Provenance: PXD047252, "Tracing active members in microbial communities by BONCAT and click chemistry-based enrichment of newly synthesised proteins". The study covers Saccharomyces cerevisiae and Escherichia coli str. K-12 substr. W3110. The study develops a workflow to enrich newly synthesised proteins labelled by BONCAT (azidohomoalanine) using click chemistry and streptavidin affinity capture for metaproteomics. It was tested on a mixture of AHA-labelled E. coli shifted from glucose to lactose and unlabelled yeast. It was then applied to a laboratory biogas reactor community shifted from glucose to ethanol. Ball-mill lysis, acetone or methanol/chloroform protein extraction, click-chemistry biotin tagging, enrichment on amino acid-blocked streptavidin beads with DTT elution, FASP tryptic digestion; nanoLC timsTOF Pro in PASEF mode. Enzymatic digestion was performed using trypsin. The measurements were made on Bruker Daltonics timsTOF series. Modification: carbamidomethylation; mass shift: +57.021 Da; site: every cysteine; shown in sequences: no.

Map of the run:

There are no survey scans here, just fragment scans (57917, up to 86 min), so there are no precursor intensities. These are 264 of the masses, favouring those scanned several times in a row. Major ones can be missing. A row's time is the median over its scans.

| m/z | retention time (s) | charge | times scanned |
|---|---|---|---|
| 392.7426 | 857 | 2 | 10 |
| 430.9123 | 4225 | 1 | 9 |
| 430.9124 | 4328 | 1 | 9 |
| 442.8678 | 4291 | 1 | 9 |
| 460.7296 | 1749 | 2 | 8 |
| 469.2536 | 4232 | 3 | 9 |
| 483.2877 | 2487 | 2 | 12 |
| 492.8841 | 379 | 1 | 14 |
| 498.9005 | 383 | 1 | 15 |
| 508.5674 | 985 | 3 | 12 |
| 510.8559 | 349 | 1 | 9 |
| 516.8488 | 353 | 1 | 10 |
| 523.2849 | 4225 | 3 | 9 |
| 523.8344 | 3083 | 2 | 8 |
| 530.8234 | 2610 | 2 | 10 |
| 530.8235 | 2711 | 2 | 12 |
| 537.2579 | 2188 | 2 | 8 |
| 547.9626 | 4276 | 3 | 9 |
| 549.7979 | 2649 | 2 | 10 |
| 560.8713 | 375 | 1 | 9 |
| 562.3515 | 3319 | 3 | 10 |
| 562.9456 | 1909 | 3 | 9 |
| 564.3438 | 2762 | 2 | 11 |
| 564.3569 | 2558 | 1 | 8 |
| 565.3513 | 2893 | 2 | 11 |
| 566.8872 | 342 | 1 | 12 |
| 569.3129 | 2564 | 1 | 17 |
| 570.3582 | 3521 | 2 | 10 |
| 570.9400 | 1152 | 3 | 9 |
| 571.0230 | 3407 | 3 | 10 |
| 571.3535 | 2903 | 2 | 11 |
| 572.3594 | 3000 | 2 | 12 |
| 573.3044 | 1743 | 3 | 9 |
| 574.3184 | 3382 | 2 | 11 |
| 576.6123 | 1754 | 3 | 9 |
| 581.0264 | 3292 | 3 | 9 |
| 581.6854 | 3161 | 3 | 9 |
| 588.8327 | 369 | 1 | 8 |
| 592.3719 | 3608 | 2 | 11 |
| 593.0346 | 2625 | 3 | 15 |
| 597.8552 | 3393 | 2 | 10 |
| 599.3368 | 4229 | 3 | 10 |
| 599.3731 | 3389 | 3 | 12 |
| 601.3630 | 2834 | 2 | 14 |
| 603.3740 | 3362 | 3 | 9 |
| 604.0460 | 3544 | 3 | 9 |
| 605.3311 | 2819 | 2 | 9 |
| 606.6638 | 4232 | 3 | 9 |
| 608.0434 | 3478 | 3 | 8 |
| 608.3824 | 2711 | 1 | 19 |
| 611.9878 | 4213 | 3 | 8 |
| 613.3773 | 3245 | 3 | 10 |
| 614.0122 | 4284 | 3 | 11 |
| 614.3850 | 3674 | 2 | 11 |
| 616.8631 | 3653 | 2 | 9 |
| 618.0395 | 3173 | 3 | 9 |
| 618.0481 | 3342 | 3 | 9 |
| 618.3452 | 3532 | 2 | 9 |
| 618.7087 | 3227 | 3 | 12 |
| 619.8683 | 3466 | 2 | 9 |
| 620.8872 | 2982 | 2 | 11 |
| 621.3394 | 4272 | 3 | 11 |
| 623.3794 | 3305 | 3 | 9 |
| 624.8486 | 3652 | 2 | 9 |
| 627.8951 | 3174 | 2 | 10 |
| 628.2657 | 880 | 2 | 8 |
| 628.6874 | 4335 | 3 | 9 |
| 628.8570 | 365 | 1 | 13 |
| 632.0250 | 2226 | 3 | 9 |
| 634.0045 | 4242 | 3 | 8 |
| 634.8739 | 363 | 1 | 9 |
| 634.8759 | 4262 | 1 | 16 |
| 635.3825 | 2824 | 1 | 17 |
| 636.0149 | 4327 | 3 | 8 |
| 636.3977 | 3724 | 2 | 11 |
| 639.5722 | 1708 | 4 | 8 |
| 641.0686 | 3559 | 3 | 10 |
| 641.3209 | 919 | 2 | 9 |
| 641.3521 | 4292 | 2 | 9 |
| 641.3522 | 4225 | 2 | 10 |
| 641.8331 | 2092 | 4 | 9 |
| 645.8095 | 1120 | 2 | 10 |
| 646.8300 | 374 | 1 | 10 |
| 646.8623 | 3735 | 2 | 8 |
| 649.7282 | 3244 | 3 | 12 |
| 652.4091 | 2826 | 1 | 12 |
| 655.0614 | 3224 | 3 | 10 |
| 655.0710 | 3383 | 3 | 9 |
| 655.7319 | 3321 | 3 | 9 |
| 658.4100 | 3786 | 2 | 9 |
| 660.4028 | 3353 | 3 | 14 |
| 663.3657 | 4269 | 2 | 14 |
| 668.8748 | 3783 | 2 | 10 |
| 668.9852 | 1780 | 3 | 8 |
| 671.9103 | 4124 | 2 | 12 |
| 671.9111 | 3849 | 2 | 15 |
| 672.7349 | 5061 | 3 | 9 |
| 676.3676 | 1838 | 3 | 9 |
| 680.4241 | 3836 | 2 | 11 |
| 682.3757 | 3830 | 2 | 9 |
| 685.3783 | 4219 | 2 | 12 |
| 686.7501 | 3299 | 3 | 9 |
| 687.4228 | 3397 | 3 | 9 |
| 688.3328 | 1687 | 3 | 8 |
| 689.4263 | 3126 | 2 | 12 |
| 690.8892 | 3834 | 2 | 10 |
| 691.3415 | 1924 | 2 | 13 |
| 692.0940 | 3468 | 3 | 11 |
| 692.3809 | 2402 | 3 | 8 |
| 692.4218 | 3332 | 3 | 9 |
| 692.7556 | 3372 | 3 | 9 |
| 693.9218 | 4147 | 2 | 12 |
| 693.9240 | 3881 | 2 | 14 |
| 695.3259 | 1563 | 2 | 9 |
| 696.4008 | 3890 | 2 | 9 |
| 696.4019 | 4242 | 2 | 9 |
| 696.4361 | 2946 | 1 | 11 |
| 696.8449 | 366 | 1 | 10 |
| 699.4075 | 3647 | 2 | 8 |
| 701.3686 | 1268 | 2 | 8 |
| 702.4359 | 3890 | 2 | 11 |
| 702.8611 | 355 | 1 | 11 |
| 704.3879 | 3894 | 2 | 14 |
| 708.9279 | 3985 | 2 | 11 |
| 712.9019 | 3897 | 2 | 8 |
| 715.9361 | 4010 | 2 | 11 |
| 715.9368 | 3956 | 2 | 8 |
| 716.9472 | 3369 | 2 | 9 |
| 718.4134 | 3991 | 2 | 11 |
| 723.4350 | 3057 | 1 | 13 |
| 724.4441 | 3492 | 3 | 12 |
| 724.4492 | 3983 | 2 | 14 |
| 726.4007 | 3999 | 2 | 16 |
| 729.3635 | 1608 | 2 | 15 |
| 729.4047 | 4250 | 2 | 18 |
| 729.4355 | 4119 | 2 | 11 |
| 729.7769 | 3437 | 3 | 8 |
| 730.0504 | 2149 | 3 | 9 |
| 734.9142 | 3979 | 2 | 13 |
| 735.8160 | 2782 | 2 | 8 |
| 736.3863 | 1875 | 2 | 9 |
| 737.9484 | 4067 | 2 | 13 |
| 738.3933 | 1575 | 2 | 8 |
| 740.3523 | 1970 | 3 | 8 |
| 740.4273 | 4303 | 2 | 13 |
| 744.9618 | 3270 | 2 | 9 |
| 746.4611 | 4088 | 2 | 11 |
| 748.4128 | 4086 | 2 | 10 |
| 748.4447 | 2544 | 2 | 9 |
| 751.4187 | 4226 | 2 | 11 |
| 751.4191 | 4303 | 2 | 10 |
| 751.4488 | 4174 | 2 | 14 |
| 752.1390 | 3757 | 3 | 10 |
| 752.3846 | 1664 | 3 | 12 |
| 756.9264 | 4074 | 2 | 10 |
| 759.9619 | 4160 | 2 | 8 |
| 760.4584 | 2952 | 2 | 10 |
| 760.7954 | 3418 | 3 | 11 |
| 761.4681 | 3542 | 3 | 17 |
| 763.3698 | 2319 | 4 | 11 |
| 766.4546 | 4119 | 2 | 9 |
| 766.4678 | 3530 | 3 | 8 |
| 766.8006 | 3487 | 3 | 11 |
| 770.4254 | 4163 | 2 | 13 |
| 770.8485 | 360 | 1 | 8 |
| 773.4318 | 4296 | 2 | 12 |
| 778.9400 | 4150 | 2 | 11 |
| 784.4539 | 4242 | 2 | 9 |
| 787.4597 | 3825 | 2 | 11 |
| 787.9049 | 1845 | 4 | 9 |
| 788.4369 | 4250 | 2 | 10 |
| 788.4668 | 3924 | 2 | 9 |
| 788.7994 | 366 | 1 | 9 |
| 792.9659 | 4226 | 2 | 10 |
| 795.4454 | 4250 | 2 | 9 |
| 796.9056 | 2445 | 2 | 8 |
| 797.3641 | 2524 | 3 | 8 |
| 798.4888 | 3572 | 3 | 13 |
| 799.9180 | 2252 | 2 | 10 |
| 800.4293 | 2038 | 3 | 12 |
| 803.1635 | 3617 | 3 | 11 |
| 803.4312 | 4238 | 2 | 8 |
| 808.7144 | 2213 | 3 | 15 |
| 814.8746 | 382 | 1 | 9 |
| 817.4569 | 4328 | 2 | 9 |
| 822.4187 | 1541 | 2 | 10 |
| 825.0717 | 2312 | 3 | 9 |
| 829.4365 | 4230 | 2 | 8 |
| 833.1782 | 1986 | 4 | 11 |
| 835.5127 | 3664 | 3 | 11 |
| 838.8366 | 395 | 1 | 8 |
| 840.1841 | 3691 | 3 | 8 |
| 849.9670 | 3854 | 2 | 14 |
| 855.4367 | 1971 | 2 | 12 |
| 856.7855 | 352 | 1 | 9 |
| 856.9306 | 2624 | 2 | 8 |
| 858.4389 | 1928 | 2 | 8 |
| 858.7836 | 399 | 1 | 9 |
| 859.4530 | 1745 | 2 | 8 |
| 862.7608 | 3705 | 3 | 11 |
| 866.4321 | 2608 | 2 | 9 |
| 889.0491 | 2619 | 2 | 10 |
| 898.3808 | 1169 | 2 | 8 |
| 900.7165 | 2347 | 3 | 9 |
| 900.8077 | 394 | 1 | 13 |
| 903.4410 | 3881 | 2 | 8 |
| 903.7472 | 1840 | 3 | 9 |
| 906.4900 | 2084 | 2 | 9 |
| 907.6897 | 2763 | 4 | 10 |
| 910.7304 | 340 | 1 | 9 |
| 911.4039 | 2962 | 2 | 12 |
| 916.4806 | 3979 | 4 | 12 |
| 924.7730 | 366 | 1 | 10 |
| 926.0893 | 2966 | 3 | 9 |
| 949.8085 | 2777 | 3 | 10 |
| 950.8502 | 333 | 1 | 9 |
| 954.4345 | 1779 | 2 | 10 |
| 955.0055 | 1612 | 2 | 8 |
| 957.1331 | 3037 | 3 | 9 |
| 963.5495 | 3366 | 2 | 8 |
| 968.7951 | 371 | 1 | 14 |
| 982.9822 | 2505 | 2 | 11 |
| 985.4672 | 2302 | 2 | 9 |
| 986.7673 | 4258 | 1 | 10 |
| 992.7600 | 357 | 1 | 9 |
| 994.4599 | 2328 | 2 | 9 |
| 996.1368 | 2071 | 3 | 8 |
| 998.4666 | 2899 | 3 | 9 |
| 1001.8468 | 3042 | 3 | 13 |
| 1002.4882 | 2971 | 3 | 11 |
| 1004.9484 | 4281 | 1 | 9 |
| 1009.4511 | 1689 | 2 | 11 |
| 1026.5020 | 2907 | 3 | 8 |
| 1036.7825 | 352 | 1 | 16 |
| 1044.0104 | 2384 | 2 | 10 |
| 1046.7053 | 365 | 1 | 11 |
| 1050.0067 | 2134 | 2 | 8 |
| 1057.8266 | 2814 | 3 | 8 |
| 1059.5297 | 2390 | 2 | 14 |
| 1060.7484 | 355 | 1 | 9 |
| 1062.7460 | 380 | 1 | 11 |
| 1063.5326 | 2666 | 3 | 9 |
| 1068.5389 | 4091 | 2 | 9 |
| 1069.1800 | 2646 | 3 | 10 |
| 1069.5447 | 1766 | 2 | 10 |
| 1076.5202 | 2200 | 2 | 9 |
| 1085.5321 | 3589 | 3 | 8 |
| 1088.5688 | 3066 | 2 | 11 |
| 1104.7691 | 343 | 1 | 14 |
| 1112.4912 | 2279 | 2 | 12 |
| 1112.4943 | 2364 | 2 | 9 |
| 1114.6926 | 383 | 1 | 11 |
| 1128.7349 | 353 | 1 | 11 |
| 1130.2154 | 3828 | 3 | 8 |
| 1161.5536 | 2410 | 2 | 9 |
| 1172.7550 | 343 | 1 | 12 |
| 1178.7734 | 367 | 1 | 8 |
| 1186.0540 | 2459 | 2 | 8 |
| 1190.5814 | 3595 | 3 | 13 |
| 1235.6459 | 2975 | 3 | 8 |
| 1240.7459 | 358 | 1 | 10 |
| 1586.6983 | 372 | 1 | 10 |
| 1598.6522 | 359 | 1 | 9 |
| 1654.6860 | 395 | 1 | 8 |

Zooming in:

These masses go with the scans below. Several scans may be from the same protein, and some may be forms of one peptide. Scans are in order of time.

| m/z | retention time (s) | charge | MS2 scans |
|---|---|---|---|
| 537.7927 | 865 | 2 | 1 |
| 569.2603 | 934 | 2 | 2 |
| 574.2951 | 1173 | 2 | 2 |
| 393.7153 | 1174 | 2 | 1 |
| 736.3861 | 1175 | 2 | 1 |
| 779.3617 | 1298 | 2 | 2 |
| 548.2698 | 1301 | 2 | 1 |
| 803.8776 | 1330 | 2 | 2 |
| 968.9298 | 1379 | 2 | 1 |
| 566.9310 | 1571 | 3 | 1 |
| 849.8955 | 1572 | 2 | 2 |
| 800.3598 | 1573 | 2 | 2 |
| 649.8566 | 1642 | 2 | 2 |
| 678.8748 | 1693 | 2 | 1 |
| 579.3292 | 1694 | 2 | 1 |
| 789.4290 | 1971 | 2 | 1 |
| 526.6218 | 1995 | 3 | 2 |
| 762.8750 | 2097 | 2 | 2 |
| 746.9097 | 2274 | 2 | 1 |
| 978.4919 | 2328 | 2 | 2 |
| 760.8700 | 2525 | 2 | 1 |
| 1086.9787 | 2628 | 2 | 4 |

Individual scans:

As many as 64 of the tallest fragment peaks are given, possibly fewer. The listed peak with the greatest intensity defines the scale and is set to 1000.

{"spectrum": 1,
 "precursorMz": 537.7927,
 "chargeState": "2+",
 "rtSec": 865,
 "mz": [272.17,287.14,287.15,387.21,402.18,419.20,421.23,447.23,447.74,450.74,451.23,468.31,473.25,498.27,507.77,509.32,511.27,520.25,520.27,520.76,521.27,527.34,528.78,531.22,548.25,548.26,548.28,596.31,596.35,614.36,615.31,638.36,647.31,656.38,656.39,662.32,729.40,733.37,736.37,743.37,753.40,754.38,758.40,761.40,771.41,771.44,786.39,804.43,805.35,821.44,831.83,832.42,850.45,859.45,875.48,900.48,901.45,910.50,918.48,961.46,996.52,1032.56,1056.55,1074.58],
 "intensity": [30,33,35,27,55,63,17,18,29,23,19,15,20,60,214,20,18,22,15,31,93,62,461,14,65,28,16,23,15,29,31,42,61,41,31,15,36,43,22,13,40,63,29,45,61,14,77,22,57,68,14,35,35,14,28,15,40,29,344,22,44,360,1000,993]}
Explained peaks: 272.17 (y2), 287.15 (b2-17), 402.18 (b3-17), 419.20 (b3), 450.74 (b7^2+), 520.25 (a4), 527.34 (y4), 528.78 (parent-18^2+), 531.22 (b4-17), 548.25 (b4), 647.31 (b5), 656.38 (y5), 753.40 (y6-18), 754.38 (y6-17), 771.41 (y6), 786.39 (b6-17), 900.48 (b7), 910.50 (y7-17), 1074.58 (parent)
Best match: FRDEVRPR, secure, 99%
From: Proline--tRNA ligase (proS, P16659)

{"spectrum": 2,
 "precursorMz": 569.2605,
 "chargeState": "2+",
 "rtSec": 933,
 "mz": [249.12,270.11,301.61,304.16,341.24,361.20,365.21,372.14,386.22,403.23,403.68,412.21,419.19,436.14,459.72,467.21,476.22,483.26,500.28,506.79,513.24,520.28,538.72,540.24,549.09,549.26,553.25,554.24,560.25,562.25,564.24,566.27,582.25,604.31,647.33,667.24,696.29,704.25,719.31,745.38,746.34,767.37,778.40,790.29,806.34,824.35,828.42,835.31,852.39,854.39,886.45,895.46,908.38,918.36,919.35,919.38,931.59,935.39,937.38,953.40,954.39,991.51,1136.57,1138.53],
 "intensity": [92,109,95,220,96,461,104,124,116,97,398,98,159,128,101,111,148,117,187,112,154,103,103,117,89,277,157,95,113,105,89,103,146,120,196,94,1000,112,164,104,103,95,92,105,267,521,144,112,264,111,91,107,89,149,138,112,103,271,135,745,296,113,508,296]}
Explained peaks: 304.16 (y2), 403.68 (y6-18^2+), 419.19 (y3), 560.25 (parent-18^2+), 564.24 (y4-18), 582.25 (y4), 696.29 (y5), 806.34 (y6-18), 824.35 (y6), 935.39 (y7-18), 953.40 (y7)
Best match: AIEQNYDER, secure, 99%
From: Proline--tRNA ligase (proS, P16659)

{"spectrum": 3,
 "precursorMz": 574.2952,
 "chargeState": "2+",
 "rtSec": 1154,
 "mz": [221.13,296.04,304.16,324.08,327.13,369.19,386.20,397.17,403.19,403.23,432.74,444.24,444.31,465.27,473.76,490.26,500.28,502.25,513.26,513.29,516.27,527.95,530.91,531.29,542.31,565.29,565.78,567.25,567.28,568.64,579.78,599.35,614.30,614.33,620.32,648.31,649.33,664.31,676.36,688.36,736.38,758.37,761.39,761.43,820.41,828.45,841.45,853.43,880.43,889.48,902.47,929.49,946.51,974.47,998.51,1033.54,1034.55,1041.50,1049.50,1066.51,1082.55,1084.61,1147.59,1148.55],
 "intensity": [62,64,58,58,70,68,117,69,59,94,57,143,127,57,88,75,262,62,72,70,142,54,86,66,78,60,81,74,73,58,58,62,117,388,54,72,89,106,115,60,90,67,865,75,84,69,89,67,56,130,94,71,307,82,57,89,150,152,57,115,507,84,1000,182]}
Explained peaks: 369.19 (b4-18), 386.20 (y3-17), 403.23 (y3), 473.76 (y8^2+), 500.28 (y4), 565.29 (parent-18^2+), 565.78 (parent-17^2+), 614.33 (y5), 620.32 (a6), 648.31 (b6), 761.39 (y6), 889.48 (y7), 929.49 (y8-17), 946.51 (y8), 1033.54 (y9), 1147.59 (parent)
Best match: NSGKFNPLDR, secure, 99%
From: Tol-Pal system protein TolB (tolB, P0A857)

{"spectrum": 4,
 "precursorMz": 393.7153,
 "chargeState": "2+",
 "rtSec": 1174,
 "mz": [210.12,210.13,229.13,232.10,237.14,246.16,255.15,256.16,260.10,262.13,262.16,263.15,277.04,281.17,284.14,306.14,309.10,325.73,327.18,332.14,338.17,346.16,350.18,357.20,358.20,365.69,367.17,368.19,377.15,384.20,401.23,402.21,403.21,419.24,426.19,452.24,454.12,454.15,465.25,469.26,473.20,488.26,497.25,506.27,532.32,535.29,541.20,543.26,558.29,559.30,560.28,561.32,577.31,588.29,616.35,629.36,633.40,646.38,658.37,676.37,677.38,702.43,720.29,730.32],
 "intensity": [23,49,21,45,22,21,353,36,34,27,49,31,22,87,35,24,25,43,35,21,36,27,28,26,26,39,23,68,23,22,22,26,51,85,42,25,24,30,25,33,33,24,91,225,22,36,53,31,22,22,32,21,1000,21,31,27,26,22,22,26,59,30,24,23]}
Explained peaks: no ion series assigned
Best match: unknown

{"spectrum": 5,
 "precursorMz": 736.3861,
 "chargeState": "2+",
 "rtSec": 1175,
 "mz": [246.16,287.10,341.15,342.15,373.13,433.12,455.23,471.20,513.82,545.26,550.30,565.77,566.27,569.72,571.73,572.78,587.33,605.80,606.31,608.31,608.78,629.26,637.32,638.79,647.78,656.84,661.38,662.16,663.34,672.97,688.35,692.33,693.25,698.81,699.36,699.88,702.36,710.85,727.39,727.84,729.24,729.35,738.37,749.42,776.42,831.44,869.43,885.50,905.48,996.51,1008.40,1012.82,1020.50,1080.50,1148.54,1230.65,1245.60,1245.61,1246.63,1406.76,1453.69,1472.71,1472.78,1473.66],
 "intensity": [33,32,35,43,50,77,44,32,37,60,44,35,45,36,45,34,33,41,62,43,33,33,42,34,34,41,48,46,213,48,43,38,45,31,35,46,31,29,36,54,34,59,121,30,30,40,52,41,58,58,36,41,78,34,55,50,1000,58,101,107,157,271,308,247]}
Explained peaks: 341.15 (internal-PQD), 373.13 (internal-QDE), 550.30 (b5-17), 565.77 (y10-18^2+), 566.27 (y10-17^2+), 606.31 (y5), 663.34 (y6), 727.39 (parent-18^2+), 776.42 (y7), 905.48 (y8), 1020.50 (y9), 1148.54 (y10), 1245.60 (y11)
Best match: IIPQDELGSSEKR, secure, 99%
From: Protein FdhE (fdhE, Q8X8B9)

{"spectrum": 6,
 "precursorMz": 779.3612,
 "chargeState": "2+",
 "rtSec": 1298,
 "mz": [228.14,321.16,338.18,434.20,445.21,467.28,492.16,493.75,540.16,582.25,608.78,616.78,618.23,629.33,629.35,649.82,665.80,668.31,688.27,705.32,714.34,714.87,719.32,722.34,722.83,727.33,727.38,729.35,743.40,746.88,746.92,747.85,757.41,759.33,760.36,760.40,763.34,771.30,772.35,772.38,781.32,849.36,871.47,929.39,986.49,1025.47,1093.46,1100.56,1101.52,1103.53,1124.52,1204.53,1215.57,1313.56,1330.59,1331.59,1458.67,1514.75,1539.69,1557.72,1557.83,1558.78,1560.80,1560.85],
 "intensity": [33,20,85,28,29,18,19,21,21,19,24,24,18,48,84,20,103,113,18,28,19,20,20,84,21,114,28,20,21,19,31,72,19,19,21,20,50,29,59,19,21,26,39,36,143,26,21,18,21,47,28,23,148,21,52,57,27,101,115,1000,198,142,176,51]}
Explained peaks: 228.14 (b2), 321.16 (y2-17), 338.18 (y2), 493.75 (y7^2+), 629.35 (y4), 665.80 (y10^2+), 722.34 (y11^2+), 871.47 (y6), 929.39 (b8), 986.49 (y7), 1101.52 (y8), 1215.57 (y9), 1313.56 (y10-17), 1330.59 (y10), 1331.59 (y10 13C), 1557.72 (parent)
Best match: NLDNDDIEYKYR, secure, 99%
From: Proline--tRNA ligase (proS, P16659)

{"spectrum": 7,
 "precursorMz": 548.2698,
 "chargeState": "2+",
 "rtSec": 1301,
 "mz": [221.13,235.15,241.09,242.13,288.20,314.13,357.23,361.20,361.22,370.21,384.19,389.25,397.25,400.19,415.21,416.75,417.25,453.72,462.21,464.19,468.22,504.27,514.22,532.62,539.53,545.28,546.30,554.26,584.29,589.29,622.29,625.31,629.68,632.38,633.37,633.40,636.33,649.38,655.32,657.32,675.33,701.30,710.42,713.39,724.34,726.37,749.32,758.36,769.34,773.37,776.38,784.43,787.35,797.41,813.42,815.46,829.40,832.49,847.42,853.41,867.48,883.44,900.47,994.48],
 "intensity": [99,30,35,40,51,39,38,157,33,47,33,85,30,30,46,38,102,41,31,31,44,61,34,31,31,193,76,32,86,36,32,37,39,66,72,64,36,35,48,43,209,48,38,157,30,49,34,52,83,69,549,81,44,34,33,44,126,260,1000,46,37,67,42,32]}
Explained peaks: 221.13 (a2), 288.20 (y2), 415.21 (y7-18^2+), 417.25 (y3), 546.30 (y4), 657.32 (y5-18), 675.33 (y5), 758.36 (y6-18), 776.38 (y6), 829.40 (y7-18), 847.42 (y7), 994.48 (y8)
Best match: TFATEEEIR, secure, 99%
From: Proline--tRNA ligase (proS, P16659)

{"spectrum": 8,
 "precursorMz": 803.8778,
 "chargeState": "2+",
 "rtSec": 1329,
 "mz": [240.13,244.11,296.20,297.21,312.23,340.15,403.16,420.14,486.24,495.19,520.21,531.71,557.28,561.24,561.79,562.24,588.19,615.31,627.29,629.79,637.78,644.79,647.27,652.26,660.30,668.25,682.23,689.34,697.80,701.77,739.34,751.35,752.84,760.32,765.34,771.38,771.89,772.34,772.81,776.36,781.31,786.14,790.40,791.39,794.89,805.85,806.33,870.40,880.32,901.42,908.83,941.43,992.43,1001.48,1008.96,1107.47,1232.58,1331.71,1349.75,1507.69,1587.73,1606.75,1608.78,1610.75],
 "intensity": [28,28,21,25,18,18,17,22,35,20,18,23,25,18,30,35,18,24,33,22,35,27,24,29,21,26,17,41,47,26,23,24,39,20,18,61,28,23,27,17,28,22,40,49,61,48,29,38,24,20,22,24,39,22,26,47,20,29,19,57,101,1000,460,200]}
Explained peaks: 296.20 (b3-18), 561.24 (y4), 615.31 (b5), 647.27 (y10^2+), 689.34 (y5), 697.80 (y11^2+), 790.40 (y6), 992.43 (y8), 1107.47 (y9), 1507.69 (y12), 1606.75 (parent)
Best match: VLTWDSDTKPECR, probable, 90%
From: Autoinducer 2-binding protein LsrB (lsrB, Q8XAY9)

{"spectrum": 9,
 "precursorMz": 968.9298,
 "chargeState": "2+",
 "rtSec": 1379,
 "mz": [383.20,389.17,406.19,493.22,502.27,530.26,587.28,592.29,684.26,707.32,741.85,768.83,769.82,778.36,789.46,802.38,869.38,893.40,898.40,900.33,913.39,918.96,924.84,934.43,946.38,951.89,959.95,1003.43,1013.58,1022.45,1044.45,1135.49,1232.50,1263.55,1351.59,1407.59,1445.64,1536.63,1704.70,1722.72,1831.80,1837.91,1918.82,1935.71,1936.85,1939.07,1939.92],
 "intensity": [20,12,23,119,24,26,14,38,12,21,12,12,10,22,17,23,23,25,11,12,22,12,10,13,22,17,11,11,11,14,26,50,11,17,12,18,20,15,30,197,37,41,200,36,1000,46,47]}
Explained peaks: 389.17 (y4-17), 406.19 (y4), 493.22 (y5), 530.26 (b4), 587.28 (b5), 592.29 (y6), 707.32 (y7), 768.83 (y15^2+), 778.36 (y8), 802.38 (b7), 893.40 (y9), 898.40 (b8-18), 1003.43 (y10-18), 1044.45 (b9), 1135.49 (y11), 1263.55 (y12), 1407.59 (y14), 1536.63 (y15), 1704.70 (y16-18), 1722.72 (y16), 1936.85 (parent)
Best match: ITWEGSQNQDADVSSDGK, secure, 99%
From: Tol-Pal system protein TolB (tolB, P0A857)

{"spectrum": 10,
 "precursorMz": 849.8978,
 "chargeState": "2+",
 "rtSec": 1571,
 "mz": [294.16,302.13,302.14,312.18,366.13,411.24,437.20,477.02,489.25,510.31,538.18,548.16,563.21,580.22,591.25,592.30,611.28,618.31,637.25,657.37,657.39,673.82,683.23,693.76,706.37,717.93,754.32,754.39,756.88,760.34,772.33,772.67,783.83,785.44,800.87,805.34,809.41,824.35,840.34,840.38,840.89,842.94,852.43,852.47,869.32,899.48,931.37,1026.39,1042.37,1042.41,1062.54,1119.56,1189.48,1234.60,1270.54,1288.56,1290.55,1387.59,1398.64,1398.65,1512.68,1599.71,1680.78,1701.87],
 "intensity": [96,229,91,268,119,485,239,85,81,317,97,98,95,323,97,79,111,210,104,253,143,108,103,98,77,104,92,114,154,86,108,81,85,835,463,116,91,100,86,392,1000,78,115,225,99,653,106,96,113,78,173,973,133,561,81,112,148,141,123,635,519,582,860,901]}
Explained peaks: 302.13 (b3), 312.18 (y2), 366.13 (internal-SDY), 411.24 (y3), 510.31 (y4), 580.22 (b5), 637.25 (b6), 657.39 (y5), 754.32 (b13-17^2+), 785.44 (y6), 840.89 (parent-18^2+), 899.48 (y7), 1042.41 (b9), 1062.54 (y8), 1119.56 (y9), 1189.48 (b10), 1234.60 (y10), 1270.54 (b11-18), 1288.56 (b11), 1387.59 (b12), 1512.68 (y12), 1599.71 (y13)
Best match: VSDYDGYNQFVVHR, secure, 99%
From: Tol-Pal system protein TolB (tolB, P0A857)

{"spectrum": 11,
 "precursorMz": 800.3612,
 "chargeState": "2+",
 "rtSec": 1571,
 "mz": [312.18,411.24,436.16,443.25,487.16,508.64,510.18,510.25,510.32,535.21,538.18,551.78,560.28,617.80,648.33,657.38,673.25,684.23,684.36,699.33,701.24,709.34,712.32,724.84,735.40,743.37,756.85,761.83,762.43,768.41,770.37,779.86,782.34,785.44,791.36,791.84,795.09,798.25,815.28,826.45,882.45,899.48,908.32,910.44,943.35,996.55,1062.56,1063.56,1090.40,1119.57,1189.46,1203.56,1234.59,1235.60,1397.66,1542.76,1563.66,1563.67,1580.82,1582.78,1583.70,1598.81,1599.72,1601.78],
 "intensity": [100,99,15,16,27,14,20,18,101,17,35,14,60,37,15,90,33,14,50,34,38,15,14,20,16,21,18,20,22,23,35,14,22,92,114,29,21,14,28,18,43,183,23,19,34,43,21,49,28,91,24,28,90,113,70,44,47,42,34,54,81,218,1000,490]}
Relative to scan 10, this peptide measures about 99.07 Da lighter. Recurring here: that scan's y3, y4, y5, y6, y7, y8, y9 and y10. Shifted by that mass: scan 10's b6 to 538.18 (b5 here), b9 to 943.35 (b8 here), b10 to 1090.40 (b9 here).
Explained peaks: 312.18 (y2), 411.24 (y3), 510.32 (y4), 538.18 (b5), 551.78 (y9-17^2+), 560.28 (y9^2+), 617.80 (y10^2+), 657.38 (y5), 673.25 (a6), 699.33 (y11^2+), 701.24 (b6), 756.85 (y12^2+), 768.41 (y6-17), 785.44 (y6), 791.36 (parent-18^2+), 791.84 (parent-17^2+), 798.25 (b7-17), 815.28 (b7), 882.45 (y7-17), 899.48 (y7), 943.35 (b8), 1062.56 (y8), 1090.40 (b9), 1119.57 (y9), 1234.59 (y10), 1235.60 (y10 13C), 1397.66 (y11), 1599.72 (parent)
Best match: SDYDGYNQFVVHR, secure, 99%
From: Tol-Pal system protein TolB (tolB, P0A857)

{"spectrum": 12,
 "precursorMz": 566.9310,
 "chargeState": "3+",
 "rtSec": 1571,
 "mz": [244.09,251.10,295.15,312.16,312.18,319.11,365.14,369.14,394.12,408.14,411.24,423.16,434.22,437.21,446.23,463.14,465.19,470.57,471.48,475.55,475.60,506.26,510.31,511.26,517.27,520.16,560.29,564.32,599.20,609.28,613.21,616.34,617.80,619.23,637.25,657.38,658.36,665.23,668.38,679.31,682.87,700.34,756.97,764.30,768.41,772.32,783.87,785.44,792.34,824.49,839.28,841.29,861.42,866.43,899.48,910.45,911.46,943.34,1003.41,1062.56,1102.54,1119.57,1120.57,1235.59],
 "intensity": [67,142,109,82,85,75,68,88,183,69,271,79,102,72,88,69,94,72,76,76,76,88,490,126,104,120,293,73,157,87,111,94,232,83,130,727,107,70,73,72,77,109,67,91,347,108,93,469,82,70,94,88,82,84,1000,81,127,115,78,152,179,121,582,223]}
Same neutral mass as scan 10, at another charge and at about the same time. The peaks in common include that scan's y2, y3, y4, y5, y6, y7, y8 and y9.
Explained peaks: 295.15 (y2-17), 312.18 (y2), 394.12 (internal-DYD), 411.24 (y3), 465.19 (b4), 510.31 (y4), 560.29 (y9^2+), 609.28 (y10-17^2+), 617.80 (y10^2+), 619.23 (b6-18), 637.25 (b6), 657.38 (y5), 768.41 (y6-17), 785.44 (y6), 899.48 (y7), 1062.56 (y8), 1102.54 (y9-17), 1119.57 (y9)
Best match: VSDYDGYNQFVVHR, secure, 99%
From: Tol-Pal system protein TolB (tolB, P0A857)

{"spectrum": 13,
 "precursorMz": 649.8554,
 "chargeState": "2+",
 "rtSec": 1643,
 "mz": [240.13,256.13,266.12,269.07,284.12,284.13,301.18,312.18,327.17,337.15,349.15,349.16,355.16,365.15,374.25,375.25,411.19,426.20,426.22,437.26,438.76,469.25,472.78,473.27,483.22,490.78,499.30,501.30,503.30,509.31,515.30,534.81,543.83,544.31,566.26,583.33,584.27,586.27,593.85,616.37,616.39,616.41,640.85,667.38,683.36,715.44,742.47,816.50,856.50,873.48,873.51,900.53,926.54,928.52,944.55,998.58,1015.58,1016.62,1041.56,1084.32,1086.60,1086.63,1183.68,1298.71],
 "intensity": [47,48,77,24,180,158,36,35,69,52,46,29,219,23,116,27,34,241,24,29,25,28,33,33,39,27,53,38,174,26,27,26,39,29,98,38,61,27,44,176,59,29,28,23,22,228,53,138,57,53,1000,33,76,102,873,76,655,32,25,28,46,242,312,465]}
Explained peaks: no ion series assigned
Best match: unassigned

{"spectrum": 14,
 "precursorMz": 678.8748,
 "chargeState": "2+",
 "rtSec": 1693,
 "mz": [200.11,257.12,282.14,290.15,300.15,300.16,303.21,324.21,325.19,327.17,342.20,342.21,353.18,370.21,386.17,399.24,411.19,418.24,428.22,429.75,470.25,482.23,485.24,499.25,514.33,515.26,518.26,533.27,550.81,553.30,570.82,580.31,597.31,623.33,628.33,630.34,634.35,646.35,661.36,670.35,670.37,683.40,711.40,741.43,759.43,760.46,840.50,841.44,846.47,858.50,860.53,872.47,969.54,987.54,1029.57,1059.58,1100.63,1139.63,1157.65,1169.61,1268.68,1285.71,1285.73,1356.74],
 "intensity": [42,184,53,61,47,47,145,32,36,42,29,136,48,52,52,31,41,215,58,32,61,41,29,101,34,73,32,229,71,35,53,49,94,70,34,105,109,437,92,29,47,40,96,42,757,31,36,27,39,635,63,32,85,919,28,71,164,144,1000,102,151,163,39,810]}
Explained peaks: 257.12 (b3), 282.14 (internal-GIE-18), 300.15 (internal-GIE), 303.21 (y2), 342.20 (internal-IEV), 342.21 (a4), 353.18 (b4-17), 370.21 (b4), 418.24 (y3), 429.75 (y7^2+), 482.23 (b5-17), 499.25 (b5), 515.26 (y4-18), 533.27 (y4), 550.81 (y9^2+), 570.82 (y10-17^2+), 580.31 (b6-18), 597.31 (b11-17^2+), 634.35 (y11-18^2+), 646.35 (y5), 711.40 (b7), 741.43 (y6-18), 759.43 (y6), 858.50 (y7), 969.54 (y8-18), 987.54 (y8), 1100.63 (y9), 1139.63 (y10-18), 1157.65 (y10), 1268.68 (y11-17), 1285.71 (y11), 1356.74 (parent)
Best match: AQGIEVLLDDRK, secure, 99%
From: Proline--tRNA ligase (proS, P16659)

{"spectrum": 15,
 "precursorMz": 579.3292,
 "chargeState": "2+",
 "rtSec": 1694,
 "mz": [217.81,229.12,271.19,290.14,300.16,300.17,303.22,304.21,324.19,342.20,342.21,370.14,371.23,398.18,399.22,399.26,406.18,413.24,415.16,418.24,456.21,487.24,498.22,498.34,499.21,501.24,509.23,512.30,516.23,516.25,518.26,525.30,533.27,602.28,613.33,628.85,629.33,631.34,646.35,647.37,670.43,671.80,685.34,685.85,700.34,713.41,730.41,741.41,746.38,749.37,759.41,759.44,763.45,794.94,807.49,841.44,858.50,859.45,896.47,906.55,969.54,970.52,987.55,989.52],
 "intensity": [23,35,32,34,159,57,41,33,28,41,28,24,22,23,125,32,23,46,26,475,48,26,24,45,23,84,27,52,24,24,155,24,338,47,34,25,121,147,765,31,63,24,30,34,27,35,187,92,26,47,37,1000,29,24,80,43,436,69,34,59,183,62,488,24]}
Relative to scan 14, this peptide measures about 199.09 Da lighter. Recurring here: that scan's y2, y3, y4, y5, y6, y7 and y8. Moved by the same mass: that scan's b5 to 300.16 (b3 here), b7 to 512.30 (b5 here).
Explained peaks: 300.16 (b3), 303.22 (y2), 371.23 (a4), 399.22 (b4), 418.24 (y3), 512.30 (b5), 516.25 (y4-17), 533.27 (y4), 629.33 (y5-17), 646.35 (y5), 759.44 (y6), 858.50 (y7), 969.54 (y8-18), 970.52 (y8-17), 987.55 (y8)
Best match: GIEVLLDDRK, secure, 99%
From: Proline--tRNA ligase (proS, P16659)

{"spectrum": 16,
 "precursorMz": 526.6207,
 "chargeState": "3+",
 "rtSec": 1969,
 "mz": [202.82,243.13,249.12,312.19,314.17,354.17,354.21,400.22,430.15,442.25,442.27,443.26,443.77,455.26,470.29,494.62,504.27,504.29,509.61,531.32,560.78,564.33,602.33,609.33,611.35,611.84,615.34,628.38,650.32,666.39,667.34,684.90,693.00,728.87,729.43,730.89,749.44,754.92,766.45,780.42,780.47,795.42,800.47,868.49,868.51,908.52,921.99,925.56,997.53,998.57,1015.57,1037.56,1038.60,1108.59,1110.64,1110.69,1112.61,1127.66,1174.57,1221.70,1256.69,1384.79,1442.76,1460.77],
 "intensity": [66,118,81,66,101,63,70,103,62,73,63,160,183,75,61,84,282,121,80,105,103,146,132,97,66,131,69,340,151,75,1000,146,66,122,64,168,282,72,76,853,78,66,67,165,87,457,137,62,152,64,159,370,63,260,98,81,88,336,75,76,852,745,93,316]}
Explained peaks: 314.17 (internal-ELA), 400.22 (y3-17), 504.27 (y4), 602.33 (y10-18^2+), 611.35 (y10^2+), 650.32 (y5-17), 667.34 (y5), 730.89 (y12-18^2+), 780.42 (y6), 908.52 (y7), 1037.56 (y8), 1108.59 (y9), 1221.70 (y10), 1460.77 (y12-18)
Best match: VQELAEKLYSELR, secure, 99%
From: Proline--tRNA ligase (proS, P16659)

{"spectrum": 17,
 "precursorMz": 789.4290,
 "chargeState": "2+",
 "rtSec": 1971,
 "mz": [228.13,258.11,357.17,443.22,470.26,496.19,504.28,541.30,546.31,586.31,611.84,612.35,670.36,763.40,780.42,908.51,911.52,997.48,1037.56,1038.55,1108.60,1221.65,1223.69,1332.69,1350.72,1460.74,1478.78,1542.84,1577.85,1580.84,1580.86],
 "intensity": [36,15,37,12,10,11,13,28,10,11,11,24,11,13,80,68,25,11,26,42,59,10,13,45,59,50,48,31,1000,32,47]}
Same neutral mass as scan 16, at another charge and at about the same time. Shared peaks include that scan's y4, y6, y7, y8 and y9.
Explained peaks: 228.13 (b2), 357.17 (b3), 470.26 (b4), 504.28 (y4), 763.40 (y6-17), 780.42 (y6), 908.51 (y7), 911.52 (b8), 1037.56 (y8), 1108.60 (y9), 1350.72 (y11), 1478.78 (y12), 1577.85 (parent)
Best match: VQELAEKLYSELR, secure, 99%
From: Proline--tRNA ligase (proS, P16659)

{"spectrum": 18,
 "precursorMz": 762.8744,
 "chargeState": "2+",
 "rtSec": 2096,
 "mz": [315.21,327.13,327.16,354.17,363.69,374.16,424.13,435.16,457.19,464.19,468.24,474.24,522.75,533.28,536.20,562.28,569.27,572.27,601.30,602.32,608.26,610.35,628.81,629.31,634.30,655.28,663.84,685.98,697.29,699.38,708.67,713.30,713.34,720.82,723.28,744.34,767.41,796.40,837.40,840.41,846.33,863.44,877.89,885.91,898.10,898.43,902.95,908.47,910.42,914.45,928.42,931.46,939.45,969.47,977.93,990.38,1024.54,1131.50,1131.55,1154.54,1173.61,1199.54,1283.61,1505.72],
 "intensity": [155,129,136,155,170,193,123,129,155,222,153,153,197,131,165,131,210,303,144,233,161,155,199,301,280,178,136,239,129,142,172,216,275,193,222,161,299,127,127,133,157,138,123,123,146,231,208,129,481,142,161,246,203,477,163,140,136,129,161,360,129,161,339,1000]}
Explained peaks: 354.17 (b3-17), 767.41 (y7), 910.42 (b9-18), 928.42 (b9), 969.47 (y9), 1154.54 (y11)
Best match: QLEGQSDLGFAGFR, probable, 90%
From: Glucans biosynthesis protein D (mdoD, Q8X9V1)

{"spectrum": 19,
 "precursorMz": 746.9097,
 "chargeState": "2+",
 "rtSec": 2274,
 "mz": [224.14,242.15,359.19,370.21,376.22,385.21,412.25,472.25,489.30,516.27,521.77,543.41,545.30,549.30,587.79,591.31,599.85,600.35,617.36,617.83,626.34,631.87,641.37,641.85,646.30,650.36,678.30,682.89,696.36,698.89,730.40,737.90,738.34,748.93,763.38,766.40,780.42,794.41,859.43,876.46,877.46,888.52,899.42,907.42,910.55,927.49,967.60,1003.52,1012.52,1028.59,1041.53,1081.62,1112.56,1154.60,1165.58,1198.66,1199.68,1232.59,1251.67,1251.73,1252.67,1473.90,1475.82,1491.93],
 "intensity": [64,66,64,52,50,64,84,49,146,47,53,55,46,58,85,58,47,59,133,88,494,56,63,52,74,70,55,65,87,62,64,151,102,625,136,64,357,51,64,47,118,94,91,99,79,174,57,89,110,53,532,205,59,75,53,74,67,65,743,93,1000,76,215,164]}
Explained peaks: 224.14 (b2-18), 242.15 (b2), 359.19 (y3-17), 370.21 (internal-QIQ), 376.22 (y3), 489.30 (y4), 549.30 (b5-17), 617.36 (y5), 617.83 (y10-17^2+), 626.34 (y10^2+), 682.89 (y11^2+), 696.36 (b6-17), 737.90 (parent-18^2+), 763.38 (y6-17), 780.42 (y6), 859.43 (b7-17), 876.46 (b7), 927.49 (y7), 1041.53 (y8), 1154.60 (y9), 1251.67 (y10), 1252.67 (y10 13C)
Best match: QLPLNFYQIQTK, secure, 99%
From: Proline--tRNA ligase (proS, P16659)

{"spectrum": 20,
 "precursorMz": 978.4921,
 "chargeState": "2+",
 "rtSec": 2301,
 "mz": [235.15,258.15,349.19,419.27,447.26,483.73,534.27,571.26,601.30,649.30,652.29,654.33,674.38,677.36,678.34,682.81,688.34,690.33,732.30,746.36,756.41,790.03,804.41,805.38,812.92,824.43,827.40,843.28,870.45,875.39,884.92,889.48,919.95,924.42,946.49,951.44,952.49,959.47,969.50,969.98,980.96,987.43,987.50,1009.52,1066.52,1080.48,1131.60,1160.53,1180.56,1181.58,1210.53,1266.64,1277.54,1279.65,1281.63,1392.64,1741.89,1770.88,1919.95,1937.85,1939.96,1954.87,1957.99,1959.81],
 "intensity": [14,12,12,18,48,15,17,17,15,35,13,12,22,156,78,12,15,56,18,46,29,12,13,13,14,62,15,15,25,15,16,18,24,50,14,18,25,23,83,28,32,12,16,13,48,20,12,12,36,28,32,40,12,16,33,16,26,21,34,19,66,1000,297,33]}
Explained peaks: 447.26 (b4), 674.38 (b6), 677.36 (y5), 746.36 (y13-17^2+), 804.41 (y14^2+), 824.43 (y6), 889.48 (b8), 946.49 (b9), 952.49 (y7), 969.50 (parent-17^2+), 1009.52 (y8), 1066.52 (y9), 1131.60 (b11), 1180.56 (y10), 1281.63 (y11), 1392.64 (y12-17), 1770.88 (y15)
Best match: IAYVVQTNGGQFPYELR picked at isotope +1, probable, 90%
From: Tol-Pal system protein TolB (tolB, P0A857)

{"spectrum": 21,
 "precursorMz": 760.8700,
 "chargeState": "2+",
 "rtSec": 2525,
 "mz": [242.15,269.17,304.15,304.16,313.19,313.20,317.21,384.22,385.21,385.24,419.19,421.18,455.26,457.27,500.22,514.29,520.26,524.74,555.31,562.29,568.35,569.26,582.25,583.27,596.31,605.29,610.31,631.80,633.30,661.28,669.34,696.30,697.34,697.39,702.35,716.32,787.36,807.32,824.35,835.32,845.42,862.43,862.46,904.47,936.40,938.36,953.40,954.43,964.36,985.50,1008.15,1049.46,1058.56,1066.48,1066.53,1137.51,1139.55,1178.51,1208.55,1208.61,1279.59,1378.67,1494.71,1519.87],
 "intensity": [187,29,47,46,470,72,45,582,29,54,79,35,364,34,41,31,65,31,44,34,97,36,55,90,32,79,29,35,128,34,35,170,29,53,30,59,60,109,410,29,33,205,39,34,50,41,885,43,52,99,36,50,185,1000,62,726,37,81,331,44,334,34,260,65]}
Relative to scan 2, the neutral mass is about 383.22 Da heavier. Shared peaks include that scan's y2, y3, y4, y5, y6 and y7.
Explained peaks: 242.15 (b2), 304.16 (y2), 313.19 (b3), 384.22 (b4), 385.21 (internal-AAIE), 419.19 (y3), 455.26 (b5), 524.74 (y8-18^2+), 568.35 (b6), 569.26 (y9^2+), 582.25 (y4), 631.80 (y11-17^2+), 696.30 (y5), 697.39 (b7), 807.32 (y6-17), 824.35 (y6), 953.40 (y7), 1049.46 (y8-17), 1066.48 (y8), 1137.51 (y9), 1208.55 (y10), 1279.59 (y11), 1378.67 (y12)
Best match: (+43.01)-VVAAAIEQNYDER, probable, 90%
From: Proline--tRNA ligase (proS, P16659)

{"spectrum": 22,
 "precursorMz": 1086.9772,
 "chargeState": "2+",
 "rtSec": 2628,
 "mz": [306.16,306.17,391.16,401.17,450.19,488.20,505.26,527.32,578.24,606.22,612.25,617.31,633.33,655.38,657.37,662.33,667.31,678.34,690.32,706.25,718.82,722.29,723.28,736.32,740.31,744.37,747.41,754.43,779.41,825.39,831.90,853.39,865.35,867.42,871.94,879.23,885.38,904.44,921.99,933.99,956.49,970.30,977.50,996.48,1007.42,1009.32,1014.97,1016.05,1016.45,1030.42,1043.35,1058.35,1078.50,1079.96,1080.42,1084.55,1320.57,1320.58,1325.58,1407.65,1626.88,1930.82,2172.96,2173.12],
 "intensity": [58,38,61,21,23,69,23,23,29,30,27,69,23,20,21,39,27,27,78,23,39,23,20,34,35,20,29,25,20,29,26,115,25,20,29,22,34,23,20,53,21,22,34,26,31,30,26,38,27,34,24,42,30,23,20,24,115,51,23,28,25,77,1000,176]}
Explained peaks: 306.16 (y2), 617.31 (y5), 662.33 (a5), 690.32 (b5), 825.39 (a6), 853.39 (b6), 1030.42 (y17^2+), 1320.57 (y12)
Best match: IQFDWYPTSDSTDPVDMR, probable, 90%
From: Glucans biosynthesis protein D (mdoD, Q8X9V1)

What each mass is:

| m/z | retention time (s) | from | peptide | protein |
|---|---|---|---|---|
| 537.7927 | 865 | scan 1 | FRDEVRPR | proS |
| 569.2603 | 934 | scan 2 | AIEQNYDER | proS |
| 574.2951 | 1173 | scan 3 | NSGKFNPLDR | tolB |
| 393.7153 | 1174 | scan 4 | not assigned | - |
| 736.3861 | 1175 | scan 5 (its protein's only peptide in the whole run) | IIPQDELGSSEKR | fdhE (rests on one peptide) |
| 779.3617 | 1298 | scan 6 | NLDNDDIEYKYR | proS |
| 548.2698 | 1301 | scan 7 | TFATEEEIR | proS |
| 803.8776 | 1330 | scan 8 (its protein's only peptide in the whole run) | VLTWDSDTKPECR | lsrB (rests on one peptide) |
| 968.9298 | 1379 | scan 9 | ITWEGSQNQDADVSSDGK | tolB |
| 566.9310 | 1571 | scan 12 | VSDYDGYNQFVVHR | tolB |
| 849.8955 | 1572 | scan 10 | VSDYDGYNQFVVHR | tolB |
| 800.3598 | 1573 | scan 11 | SDYDGYNQFVVHR | tolB |
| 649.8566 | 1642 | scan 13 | not assigned | - |
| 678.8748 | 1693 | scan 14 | AQGIEVLLDDRK | proS |
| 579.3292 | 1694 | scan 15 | GIEVLLDDRK | proS |
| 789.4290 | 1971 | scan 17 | VQELAEKLYSELR | proS |
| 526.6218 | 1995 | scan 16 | VQELAEKLYSELR | proS |
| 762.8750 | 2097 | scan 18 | QLEGQSDLGFAGFR | mdoD |
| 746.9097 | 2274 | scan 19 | QLPLNFYQIQTK | proS |
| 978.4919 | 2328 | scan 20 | IAYVVQTNGGQFPYELR picked at isotope +1 | tolB |
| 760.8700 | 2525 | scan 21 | (+43.01)-VVAAAIEQNYDER | proS |
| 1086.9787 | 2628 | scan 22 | IQFDWYPTSDSTDPVDMR | mdoD |

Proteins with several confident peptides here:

- Scans 1, 2, 6, 7, 14, 15, 16, 17, 19 and 21: 9 peptides of Proline--tRNA ligase (proS, P16659). These scans cover residues 127-146, 320-328, 451-463, 489-513 and 538-549 of its 572 residues.
- Scans 3, 9, 10, 11, 12 and 20: 5 peptides of Tol-Pal system protein TolB (tolB, P0A857). These scans cover residues 64-73, 167-197 and 327-344 of its 430 residues.
- Scans 18 and 22: 2 peptides of Glucans biosynthesis protein D (mdoD, Q8X9V1). These scans cover residues 149-162 and 499-516 of its 551 residues.